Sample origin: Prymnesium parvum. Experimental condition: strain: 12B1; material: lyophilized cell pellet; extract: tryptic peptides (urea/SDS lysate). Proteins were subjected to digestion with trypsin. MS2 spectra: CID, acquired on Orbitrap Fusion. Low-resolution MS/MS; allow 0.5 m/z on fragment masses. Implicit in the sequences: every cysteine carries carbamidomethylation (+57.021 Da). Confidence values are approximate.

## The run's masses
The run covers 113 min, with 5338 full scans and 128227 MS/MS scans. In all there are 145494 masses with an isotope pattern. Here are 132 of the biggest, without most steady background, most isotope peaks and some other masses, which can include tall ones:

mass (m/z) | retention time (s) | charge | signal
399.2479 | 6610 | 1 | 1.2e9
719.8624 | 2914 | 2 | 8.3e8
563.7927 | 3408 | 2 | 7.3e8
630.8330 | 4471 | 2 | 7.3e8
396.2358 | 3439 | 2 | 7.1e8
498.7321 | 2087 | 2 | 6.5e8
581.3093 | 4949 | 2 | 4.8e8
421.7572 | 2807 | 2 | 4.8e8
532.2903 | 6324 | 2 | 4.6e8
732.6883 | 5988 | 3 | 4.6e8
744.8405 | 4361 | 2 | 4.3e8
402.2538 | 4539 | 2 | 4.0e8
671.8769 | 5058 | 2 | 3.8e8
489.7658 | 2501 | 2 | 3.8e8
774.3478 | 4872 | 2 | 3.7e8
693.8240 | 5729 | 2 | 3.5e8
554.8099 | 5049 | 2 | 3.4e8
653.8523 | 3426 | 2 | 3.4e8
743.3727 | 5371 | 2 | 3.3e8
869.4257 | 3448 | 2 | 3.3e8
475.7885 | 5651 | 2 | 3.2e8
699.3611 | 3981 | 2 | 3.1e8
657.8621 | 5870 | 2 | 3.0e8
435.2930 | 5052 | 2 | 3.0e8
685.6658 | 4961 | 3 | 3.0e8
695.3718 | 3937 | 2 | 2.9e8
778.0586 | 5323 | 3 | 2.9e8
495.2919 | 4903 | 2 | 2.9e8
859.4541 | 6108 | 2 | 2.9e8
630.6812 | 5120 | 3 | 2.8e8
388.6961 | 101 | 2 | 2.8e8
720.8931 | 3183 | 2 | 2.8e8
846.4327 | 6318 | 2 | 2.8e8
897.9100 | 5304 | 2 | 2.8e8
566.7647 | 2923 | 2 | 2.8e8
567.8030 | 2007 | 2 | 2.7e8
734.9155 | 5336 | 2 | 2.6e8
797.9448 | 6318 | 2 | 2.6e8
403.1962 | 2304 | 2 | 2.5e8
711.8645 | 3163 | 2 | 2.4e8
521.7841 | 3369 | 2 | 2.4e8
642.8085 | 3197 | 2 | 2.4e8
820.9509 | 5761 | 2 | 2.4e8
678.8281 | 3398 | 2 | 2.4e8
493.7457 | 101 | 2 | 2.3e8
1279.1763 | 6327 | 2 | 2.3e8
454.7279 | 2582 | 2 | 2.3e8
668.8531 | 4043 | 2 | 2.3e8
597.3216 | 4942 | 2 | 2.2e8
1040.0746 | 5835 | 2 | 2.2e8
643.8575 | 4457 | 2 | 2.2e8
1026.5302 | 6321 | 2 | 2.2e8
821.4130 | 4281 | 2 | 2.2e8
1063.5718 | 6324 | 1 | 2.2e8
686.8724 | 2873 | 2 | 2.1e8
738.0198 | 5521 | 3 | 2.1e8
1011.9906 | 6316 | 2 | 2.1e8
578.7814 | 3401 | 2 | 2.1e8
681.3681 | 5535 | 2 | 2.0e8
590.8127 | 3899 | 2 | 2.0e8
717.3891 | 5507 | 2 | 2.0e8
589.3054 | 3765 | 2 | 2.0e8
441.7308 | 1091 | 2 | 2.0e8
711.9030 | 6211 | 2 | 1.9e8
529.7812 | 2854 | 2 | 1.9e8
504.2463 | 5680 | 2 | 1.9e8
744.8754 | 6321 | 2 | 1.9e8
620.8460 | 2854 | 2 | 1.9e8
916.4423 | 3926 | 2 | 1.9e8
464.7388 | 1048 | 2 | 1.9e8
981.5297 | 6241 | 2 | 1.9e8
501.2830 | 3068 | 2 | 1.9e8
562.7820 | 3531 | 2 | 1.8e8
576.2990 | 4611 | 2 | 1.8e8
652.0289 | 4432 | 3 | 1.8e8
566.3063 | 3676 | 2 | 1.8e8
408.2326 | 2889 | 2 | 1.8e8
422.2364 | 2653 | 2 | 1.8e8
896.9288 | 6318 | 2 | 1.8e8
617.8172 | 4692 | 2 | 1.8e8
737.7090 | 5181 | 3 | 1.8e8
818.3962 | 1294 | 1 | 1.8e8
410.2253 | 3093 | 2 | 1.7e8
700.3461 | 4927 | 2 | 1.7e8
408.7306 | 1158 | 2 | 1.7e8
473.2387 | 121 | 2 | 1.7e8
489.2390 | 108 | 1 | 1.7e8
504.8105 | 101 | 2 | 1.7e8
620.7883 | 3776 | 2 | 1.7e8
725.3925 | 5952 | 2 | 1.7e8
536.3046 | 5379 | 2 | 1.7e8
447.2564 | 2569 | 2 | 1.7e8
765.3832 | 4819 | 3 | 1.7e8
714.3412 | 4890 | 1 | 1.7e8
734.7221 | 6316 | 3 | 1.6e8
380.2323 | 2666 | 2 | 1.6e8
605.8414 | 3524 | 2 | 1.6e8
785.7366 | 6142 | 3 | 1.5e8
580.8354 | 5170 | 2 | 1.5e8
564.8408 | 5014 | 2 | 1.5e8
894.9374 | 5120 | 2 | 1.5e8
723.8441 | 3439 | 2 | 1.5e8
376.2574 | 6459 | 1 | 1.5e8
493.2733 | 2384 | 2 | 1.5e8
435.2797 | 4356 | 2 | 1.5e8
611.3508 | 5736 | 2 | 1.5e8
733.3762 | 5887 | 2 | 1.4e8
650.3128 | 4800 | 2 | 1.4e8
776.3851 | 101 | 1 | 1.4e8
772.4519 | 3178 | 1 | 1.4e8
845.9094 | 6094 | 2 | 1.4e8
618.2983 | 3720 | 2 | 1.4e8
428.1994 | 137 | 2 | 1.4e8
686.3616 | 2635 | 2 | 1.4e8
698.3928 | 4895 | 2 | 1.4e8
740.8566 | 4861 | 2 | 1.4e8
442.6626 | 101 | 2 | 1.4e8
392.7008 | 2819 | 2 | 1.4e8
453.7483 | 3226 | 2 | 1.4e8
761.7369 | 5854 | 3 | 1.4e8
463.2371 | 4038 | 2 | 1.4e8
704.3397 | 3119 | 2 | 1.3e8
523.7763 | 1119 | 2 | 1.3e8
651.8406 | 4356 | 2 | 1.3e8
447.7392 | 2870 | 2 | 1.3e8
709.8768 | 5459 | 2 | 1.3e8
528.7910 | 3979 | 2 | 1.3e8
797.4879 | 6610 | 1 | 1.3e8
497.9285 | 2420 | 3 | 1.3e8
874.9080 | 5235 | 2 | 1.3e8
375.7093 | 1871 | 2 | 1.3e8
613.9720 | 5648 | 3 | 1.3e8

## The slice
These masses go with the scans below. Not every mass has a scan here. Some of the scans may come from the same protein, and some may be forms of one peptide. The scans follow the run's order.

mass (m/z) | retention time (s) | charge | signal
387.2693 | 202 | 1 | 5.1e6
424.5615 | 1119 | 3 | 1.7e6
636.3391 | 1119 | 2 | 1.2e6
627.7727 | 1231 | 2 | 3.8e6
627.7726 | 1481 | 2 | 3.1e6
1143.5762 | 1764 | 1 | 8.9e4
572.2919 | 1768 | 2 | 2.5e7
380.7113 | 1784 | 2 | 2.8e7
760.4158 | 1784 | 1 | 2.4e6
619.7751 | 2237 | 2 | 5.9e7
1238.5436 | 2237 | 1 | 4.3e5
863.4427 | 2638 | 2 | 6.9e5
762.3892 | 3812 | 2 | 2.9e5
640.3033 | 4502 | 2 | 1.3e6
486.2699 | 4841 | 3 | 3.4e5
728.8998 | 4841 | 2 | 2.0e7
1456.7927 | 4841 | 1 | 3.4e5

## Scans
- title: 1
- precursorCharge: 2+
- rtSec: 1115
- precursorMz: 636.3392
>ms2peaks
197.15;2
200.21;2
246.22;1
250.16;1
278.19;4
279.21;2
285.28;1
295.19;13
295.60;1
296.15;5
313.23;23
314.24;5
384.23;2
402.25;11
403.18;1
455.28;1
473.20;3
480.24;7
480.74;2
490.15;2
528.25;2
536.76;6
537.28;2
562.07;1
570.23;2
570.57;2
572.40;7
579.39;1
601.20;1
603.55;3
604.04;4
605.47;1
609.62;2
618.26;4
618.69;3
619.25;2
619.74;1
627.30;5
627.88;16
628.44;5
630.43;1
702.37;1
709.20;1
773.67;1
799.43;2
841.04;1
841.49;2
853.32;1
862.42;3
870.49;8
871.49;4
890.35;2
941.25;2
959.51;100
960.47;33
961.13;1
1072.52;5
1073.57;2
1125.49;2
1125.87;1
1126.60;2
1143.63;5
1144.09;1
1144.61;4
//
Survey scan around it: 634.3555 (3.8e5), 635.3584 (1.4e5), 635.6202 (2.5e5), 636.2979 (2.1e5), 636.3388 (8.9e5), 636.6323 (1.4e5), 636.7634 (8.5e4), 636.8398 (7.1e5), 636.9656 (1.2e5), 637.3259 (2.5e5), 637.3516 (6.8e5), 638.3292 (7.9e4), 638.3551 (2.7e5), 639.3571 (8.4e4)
Assignments: y4 at 402.25, y5 +A at 473.20, y8 +CTQ at 862.42, y9 +P at 959.51, y9++ at 480.24, y10 +I at 1072.52, y10++ at 536.76, y11 +A at 1143.63, y11++ at 572.40, b3 +KAI at 313.23, b7 at 799.43, b8 +A at 870.49, b3-H2O at 295.19, y4 M+1 at 403.18, b8 M+1 at 871.49, y9 M+1 at 960.47, y10 M+1 at 1073.57
Likeliest peptide: KAIPCTQAPSAK
Probability: 99%
Next best: none
From: F-ATPase gamma subunit (AB1Y20_023323, A0AB34JGA5)

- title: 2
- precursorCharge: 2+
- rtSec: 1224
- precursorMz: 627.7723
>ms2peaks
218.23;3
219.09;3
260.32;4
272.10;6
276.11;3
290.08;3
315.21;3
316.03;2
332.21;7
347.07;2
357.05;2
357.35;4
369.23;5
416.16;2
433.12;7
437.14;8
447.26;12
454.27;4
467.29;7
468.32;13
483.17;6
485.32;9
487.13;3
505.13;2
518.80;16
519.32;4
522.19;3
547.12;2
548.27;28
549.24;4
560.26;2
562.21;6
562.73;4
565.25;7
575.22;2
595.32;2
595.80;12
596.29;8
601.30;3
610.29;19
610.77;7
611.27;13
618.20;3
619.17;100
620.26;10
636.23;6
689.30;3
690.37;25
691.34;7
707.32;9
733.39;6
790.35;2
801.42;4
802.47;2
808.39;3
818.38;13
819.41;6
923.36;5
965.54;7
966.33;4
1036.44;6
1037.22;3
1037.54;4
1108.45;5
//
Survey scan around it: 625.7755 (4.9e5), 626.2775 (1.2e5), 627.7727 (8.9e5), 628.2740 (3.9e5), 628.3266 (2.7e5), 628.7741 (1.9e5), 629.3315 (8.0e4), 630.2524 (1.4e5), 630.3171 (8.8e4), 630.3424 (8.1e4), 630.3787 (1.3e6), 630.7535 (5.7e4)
Assignments: y2 +AK at 218.23, y3 +N at 332.21, y4 +D at 447.26, y5 +T at 548.27, y7 +AA at 690.37, y8 +Q at 818.38, y9 +M(ox) at 965.54, y10 +A at 1036.44, y10++ at 518.80, b2 +MS at 219.09, b3 +A at 290.08, b4 +M(ox) at 437.14, b5 +Q at 565.25, b6 +A at 636.23, b7 +A at 707.32, b8 +T at 808.39, b9 +D at 923.36, b11 +NA at 1108.45, y3-NH3 at 315.21, y6-H2O at 601.30, y8-NH3 at 801.42, b3-H2O at 272.10, b6-H2O at 618.20, b7-H2O at 689.30, b8-H2O at 790.35, y5 M+1 at 549.24, y7 M+1 at 691.34, y8-NH3 M+1 at 802.47, y8 M+1 at 819.41
Likeliest peptide: MSAM(ox)QAATDNAK
Probability: 99%
Next best: none
From: F-ATPase gamma subunit (AB1Y20_023323, A0AB34JGA5)

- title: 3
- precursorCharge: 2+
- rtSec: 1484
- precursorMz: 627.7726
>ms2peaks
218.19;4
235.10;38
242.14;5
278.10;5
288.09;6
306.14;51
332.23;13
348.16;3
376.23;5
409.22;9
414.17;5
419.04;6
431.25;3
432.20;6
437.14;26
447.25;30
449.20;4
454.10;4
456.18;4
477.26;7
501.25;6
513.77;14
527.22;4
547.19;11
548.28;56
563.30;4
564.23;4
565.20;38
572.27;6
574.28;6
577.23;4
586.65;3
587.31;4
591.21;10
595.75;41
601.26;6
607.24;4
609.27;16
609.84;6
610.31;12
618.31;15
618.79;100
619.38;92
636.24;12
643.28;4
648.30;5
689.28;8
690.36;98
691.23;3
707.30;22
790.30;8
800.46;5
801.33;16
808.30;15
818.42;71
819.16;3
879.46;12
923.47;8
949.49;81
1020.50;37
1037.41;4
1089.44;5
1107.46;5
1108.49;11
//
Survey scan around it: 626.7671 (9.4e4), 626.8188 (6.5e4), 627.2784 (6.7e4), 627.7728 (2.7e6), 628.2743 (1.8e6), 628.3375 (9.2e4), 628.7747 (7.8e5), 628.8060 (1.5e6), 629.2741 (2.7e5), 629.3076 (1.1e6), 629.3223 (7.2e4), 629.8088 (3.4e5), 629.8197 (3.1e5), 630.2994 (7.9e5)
The same precursor as scan 2, but 4 min later. A modification may sit on another residue here, which would move the fragments between the two sites. Recurring here: that scan's b9, b11, y2, y3, y4, y5, y7 and y8.
Assignments: y2 +AK at 218.19, y3 +N at 332.23, y4 +D at 447.25, y5 +T at 548.28, y7 +AA at 690.36, y8 +Q at 818.42, y9 +M at 949.49, y10 +A at 1020.50, y11 +S at 1107.46, b2 +M(ox)S at 235.10, b3 +A at 306.14, b4 +M at 437.14, b5 +Q at 565.20, b6 +A at 636.24, b7 +A at 707.30, b8 +T at 808.30, b9 +D at 923.47, b10 +N at 1037.41, b11 +A at 1108.49, y6-H2O at 601.26, y8-H2O at 800.46, y8-NH3 at 801.33, y11-H2O at 1089.44, b3-H2O at 288.09, b5-H2O at 547.19, b6-H2O at 618.31, b7-H2O at 689.28, b8-H2O at 790.30, a3 at 278.10, a4 at 409.22, precursor-H2O++ at 618.79, y7 M+1 at 691.23
Likeliest peptide: M(ox)SAMQAATDNAK
Probability: 99%
Next best: none
From: F-ATPase gamma subunit (AB1Y20_023323, A0AB34JGA5)

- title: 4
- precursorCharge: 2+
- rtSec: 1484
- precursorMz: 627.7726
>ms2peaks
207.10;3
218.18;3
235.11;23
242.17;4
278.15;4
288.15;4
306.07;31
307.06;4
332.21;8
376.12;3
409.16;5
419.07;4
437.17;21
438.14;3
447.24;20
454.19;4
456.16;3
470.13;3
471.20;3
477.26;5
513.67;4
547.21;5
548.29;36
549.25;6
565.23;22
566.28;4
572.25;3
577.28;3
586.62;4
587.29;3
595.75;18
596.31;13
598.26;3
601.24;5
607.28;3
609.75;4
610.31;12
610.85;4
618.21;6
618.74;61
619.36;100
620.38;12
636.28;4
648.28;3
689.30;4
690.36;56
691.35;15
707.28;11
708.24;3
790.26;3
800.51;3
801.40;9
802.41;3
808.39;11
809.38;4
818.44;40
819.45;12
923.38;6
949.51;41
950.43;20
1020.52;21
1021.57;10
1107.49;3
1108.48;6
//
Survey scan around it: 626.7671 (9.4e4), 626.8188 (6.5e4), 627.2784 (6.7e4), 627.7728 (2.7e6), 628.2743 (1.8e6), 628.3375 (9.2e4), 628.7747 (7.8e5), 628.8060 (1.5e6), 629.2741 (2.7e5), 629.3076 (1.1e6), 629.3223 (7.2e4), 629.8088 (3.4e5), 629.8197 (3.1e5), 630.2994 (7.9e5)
Same precursor as scan 3 and at about the same time. The peaks in common include scan 3's y3, y4, y5, y7, y8, y9, y10 and y11.
Assignments: y2 +AK at 218.18, y3 +N at 332.21, y4 +D at 447.24, y5 +T at 548.29, y6 +A at 619.36, y7 +A at 690.36, y8 +Q at 818.44, y9 +M at 949.51, y10 +A at 1020.52, y11 +S at 1107.49, b2 +M(ox)S at 235.11, b3 +A at 306.07, b4 +M at 437.17, b5 +Q at 565.23, b6 +A at 636.28, b7 +A at 707.28, b8 +T at 808.39, b9 +D at 923.38, b11 +NA at 1108.48, y6-H2O at 601.24, y8-NH3 at 801.40, b3-H2O at 288.15, b4-H2O at 419.07, b5-H2O at 547.21, b6-H2O at 618.21, b7-H2O at 689.30, b8-H2O at 790.26, a2 at 207.10, a3 at 278.15, a4 at 409.16, precursor-H2O++ at 618.74, b4 M+1 at 438.14, y5 M+1 at 549.25, b5 M+1 at 566.28, y6 M+1 at 620.38, y7 M+1 at 691.35, b7 M+1 at 708.24, y8-NH3 M+1 at 802.41, b8 M+1 at 809.38, y8 M+1 at 819.45, y9 M+1 at 950.43, y10 M+1 at 1021.57
Likeliest peptide: M(ox)SAMQAATDNAK
Probability: 99%
Next best: none
From: F-ATPase gamma subunit (AB1Y20_023323, A0AB34JGA5)

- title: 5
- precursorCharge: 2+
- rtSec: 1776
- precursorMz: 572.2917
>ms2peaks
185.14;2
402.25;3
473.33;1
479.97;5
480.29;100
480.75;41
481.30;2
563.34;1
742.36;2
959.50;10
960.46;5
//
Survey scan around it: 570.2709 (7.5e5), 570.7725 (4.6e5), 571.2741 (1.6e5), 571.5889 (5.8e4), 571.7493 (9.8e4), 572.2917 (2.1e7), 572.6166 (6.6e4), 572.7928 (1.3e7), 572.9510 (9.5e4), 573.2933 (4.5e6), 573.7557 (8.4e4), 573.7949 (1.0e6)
Relative to scan 1, the neutral mass is about 128.10 Da lighter. Shared peaks include that scan's y4, y5, y9 and y9++. Shifted by that mass: that scan's b3 to 185.14 (b2 here), b8 to 742.36 (b7 here).
Assignments: y4 at 402.25, y5 +A at 473.33, y9 at 959.50, y9++ at 480.29, b2 +AI at 185.14, b7 at 742.36, y9 M+1 at 960.46
Likeliest peptide: AIPCTQAPSAK
Probability: 90%
Next best: none
From: F-ATPase gamma subunit (AB1Y20_023323, A0AB34JGA5)

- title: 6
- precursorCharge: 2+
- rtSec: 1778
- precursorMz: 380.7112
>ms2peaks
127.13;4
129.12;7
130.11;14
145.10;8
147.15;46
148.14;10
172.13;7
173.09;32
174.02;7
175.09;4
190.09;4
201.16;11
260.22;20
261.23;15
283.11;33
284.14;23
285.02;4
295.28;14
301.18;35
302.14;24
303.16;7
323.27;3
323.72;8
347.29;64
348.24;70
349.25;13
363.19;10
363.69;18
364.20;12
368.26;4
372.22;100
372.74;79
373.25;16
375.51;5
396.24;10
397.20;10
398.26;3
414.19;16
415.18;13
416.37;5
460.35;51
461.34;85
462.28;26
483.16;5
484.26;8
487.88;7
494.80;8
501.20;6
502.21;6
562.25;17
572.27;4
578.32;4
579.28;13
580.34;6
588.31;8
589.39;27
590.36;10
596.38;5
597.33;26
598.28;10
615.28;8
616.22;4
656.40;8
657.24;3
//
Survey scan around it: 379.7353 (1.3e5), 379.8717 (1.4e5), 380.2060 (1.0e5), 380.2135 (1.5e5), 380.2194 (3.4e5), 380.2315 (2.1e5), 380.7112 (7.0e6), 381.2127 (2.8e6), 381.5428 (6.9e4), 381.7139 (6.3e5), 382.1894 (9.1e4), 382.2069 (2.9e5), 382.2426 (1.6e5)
Assignments: y1 +K at 147.15, y2 +I at 260.22, y3 +S at 347.29, y4 +L at 460.35, y5 +Q at 588.31, y6++ +G at 323.27, b2 +DG at 173.09, b3 +Q at 301.18, b4 +L at 414.19, b5 +S at 501.20, y1-H2O at 129.12, y1-NH3 at 130.11, b3-H2O at 283.11, b4-H2O at 396.24, b4-NH3 at 397.20, b5-H2O at 483.16, b5-NH3 at 484.26, b6-H2O at 596.38, b6-NH3 at 597.33, a2 at 145.10, b4-NH3 M+1 at 398.26, b6-NH3 M+1 at 598.28
Likeliest peptide: DGQLSIK
Probability: 99%
Next best: none
From: F-ATPase gamma subunit (AB1Y20_023323, A0AB34JGA5)

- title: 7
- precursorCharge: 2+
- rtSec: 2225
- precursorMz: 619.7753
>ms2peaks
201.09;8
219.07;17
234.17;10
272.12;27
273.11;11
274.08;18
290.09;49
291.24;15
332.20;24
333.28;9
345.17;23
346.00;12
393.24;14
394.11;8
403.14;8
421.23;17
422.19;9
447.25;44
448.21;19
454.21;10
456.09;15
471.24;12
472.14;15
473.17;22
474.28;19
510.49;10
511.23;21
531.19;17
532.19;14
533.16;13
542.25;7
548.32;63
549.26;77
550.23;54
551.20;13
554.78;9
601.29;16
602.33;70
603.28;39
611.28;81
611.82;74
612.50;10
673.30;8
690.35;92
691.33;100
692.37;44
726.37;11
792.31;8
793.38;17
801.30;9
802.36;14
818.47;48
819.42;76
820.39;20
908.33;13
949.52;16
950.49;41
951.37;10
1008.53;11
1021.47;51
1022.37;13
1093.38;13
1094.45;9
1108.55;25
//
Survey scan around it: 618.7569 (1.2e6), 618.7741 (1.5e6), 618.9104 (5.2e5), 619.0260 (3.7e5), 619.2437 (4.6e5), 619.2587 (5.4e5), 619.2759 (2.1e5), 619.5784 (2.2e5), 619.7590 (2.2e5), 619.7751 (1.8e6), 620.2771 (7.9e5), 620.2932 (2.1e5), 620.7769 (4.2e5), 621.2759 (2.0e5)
Against scan 2, this peptide measures about 15.99 Da lighter. Recurring here: that scan's b2, b3, y3, y4, y5, y7 and y8. Shifted by that mass: that scan's b4 to 421.23, b5 to 549.26, b7 to 691.33, b8 to 792.31, y9 to 949.52.
Assignments: y3 +NAK at 332.20, y4 +D at 447.25, y5 +T at 548.32, y7 +AA at 690.35, y8 +Q at 818.47, y9 +M at 949.52, b2 +MS at 219.07, b3 +A at 290.09, b4 +M at 421.23, b5 +Q at 549.26, b7 +AA at 691.33, b8 +T at 792.31, b10 +DN at 1021.47, y6-H2O at 601.29, b2-H2O at 201.09, b3-H2O at 272.12, b4-H2O at 403.14, a4 at 393.24, b5-H2O or y5-NH3 at 531.19, y6-NH3 or b6-H2O at 602.33, b7 M+1 at 692.37, b10 M+1 at 1022.37
Likeliest peptide: MSAMQAATDNAK
Probability: 99%
Next best: none
From: F-ATPase gamma subunit (AB1Y20_023323, A0AB34JGA5)

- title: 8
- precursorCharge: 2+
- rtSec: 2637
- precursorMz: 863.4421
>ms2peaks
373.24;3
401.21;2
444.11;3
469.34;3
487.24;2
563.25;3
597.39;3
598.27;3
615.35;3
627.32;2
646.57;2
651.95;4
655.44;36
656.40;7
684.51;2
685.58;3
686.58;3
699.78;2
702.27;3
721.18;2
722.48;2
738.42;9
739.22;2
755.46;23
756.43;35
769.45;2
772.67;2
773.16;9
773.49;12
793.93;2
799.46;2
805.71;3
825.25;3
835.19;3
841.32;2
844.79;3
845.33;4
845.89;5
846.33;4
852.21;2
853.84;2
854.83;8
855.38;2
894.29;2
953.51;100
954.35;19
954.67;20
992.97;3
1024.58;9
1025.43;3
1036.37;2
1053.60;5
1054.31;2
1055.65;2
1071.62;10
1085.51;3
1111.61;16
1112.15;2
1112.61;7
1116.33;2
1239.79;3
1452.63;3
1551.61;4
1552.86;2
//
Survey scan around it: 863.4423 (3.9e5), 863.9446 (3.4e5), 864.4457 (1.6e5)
Assignments: y3 +VVR at 373.24, y6 +PNA at 655.44, y7 +N at 769.45, y9 +PS at 953.51, y10 +A at 1024.58, y11 +S at 1111.61, y12 +Q at 1239.79, b5 at 487.24, b6 +Q at 615.35, b7 +S at 702.27, b8 +A at 773.49, b11 +PSN at 1071.62, b15 at 1452.63, b5-H2O at 469.34, b6-H2O at 597.39, b8-H2O at 755.46, b11-H2O at 1053.60, y15++ or b8-NH3 at 756.43, y6 M+1 at 656.40, y9 M+1 at 954.35, y10 M+1 at 1025.43
Likeliest peptide: TLANSQSAPSNPNAVVR
Probability: 99%
Next best: none
From: SSD domain-containing protein (AB1Y20_017242, A0AB34JL20)

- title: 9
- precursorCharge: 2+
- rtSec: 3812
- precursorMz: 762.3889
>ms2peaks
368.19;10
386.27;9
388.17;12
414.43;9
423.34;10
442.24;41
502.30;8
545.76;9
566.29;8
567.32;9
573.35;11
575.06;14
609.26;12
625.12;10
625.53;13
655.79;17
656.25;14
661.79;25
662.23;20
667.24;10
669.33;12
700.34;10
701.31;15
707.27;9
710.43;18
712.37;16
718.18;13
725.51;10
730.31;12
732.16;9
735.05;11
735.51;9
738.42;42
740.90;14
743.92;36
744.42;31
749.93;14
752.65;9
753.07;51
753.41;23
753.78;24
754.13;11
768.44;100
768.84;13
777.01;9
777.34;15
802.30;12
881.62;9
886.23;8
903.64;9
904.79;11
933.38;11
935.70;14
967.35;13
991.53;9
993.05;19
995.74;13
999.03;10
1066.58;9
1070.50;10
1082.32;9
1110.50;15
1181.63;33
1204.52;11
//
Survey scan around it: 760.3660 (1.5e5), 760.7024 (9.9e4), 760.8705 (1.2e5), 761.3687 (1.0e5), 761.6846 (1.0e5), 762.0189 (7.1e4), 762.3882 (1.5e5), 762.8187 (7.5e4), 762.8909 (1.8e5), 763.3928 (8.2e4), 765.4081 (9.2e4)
Assignments: y4 at 442.24, y7 +PND at 768.44, y8 +L at 881.62, y10 +GG at 995.74, y11 +D at 1110.50, y12 +A at 1181.63, y14++ +GV at 669.33, b5 at 414.43, b11 at 967.35, b9-H2O at 738.42, a5 at 386.27, precursor-H2O++ at 753.07
Likeliest peptide: SVGVADGGLPNDPAVR
Probability: 99%
Next best: none
From: Conserved oligomeric Golgi complex subunit 8 (AB1Y20_021814, A0AB34JMI2)

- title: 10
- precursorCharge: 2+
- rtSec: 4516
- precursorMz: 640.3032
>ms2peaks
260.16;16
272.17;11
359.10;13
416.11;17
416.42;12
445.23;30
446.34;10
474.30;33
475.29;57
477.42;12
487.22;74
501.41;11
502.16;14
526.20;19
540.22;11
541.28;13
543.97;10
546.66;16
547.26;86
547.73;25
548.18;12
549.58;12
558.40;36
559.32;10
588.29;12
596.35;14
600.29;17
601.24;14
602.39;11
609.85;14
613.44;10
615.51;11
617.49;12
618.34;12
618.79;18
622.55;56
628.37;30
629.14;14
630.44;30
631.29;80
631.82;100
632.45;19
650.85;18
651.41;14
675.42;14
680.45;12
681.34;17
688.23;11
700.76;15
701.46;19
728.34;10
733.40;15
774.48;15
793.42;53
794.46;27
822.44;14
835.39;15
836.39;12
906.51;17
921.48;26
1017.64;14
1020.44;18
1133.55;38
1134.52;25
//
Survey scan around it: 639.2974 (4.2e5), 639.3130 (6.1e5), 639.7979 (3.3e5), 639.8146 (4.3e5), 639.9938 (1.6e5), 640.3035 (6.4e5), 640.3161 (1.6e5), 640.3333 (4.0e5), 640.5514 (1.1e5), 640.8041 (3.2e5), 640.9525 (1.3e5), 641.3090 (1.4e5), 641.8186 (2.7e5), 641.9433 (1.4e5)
Assignments: y2 +IK at 260.16, y4 +NA at 445.23, y6 +NA at 630.44, y7 +Y at 793.42, y9 +GA at 921.48, y10++ +C at 541.28, b3 +(fo)-GLC at 359.10, b4 +G at 416.11, b5 +A at 487.22, b8 +YNA at 835.39, b10 +NA at 1020.44, b11 +I at 1133.55, precursor-H2O++ at 631.29, y4 M+1 at 446.34, y7 M+1 at 794.46, b11 M+1 at 1134.52
Likeliest peptide: (fo)-GLCGAYNANAIK
Probability: 90%
Next best: none
From: F-ATPase gamma subunit (AB1Y20_023323, A0AB34JGA5)

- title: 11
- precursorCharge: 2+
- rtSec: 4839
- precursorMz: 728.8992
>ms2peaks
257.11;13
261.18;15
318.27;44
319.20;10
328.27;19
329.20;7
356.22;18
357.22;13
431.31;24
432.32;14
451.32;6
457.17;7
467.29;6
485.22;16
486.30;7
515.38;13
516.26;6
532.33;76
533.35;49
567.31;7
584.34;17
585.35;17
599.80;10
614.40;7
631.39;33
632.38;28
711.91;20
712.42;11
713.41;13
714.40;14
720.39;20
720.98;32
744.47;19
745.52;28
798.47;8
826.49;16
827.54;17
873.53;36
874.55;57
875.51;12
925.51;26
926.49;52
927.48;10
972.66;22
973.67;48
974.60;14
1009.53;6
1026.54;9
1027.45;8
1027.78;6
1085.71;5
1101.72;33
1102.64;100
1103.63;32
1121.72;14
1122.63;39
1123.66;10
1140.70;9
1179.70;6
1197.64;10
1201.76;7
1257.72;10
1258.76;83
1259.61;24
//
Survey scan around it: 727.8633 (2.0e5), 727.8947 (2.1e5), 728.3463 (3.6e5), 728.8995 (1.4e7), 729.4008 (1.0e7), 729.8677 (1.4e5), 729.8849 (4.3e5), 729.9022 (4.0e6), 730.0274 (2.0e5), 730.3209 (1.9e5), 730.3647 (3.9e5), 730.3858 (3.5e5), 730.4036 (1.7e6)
Assignments: y2 +NK at 261.18, y3 +G at 318.27, y4 +I at 431.31, y5 +T at 532.33, y6 +V at 631.39, y7 +L at 744.47, y8 +E at 873.53, y9 +V at 972.66, y10 +E at 1101.72, y12 +GV at 1257.72, b3 +AQG at 257.11, b4 +V at 356.22, b5 +E at 485.22, b6 +V at 584.34, b7 +E at 713.41, b8 +L at 826.49, b9 +V at 925.51, b10 +T at 1026.54, y5-NH3 at 515.38, y6-NH3 at 614.40, b5-H2O at 467.29, b6-NH3 at 567.31, b10-NH3 at 1009.53, b11-H2O at 1121.72, b11-NH3 at 1122.63, b12-NH3 at 1179.70, a4 at 328.27, a5 at 457.17, a8 at 798.47, b11-NH3 M+1 at 1123.66
Likeliest peptide: AQGVEVELVTIGNK
Probability: 99%
Next best: none
From: F-ATPase gamma subunit (AB1Y20_023323, A0AB34JGA5)

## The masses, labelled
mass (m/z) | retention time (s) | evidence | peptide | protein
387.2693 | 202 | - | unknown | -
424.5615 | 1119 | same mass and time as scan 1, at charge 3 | KAIPCTQAPSAK | F-ATPase gamma subunit (A0AB34JGA5)
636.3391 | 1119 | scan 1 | KAIPCTQAPSAK | F-ATPase gamma subunit (A0AB34JGA5)
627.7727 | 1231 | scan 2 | MSAM(ox)QAATDNAK | F-ATPase gamma subunit (A0AB34JGA5)
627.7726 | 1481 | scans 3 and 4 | M(ox)SAMQAATDNAK | F-ATPase gamma subunit (A0AB34JGA5)
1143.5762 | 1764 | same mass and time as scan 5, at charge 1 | AIPCTQAPSAK | F-ATPase gamma subunit (A0AB34JGA5)
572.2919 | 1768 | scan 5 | AIPCTQAPSAK | F-ATPase gamma subunit (A0AB34JGA5)
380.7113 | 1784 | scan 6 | DGQLSIK | F-ATPase gamma subunit (A0AB34JGA5)
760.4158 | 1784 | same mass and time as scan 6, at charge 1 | DGQLSIK | F-ATPase gamma subunit (A0AB34JGA5)
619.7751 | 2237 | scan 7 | MSAMQAATDNAK | F-ATPase gamma subunit (A0AB34JGA5)
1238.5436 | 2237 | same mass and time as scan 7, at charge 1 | MSAMQAATDNAK | F-ATPase gamma subunit (A0AB34JGA5)
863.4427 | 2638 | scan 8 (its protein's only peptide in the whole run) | TLANSQSAPSNPNAVVR | SSD domain-containing protein (A0AB34JL20) (rests on one peptide)
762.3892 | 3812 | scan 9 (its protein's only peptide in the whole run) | SVGVADGGLPNDPAVR | Conserved oligomeric Golgi complex subunit 8 (A0AB34JMI2) (rests on one peptide)
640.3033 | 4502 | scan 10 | (fo)-GLCGAYNANAIK | F-ATPase gamma subunit (A0AB34JGA5)
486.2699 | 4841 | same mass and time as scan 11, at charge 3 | AQGVEVELVTIGNK | F-ATPase gamma subunit (A0AB34JGA5)
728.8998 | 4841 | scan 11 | AQGVEVELVTIGNK | F-ATPase gamma subunit (A0AB34JGA5)
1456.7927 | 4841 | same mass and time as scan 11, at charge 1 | AQGVEVELVTIGNK | F-ATPase gamma subunit (A0AB34JGA5)

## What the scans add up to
- Scans 1, 2, 3, 4, 5, 6, 7, 10 and 11: 6 peptides of F-ATPase gamma subunit (AB1Y20_023323, A0AB34JGA5). These scans cover residues 152-163, 174-187, 201-212, 275-281 and 335-346 of its 380 residues.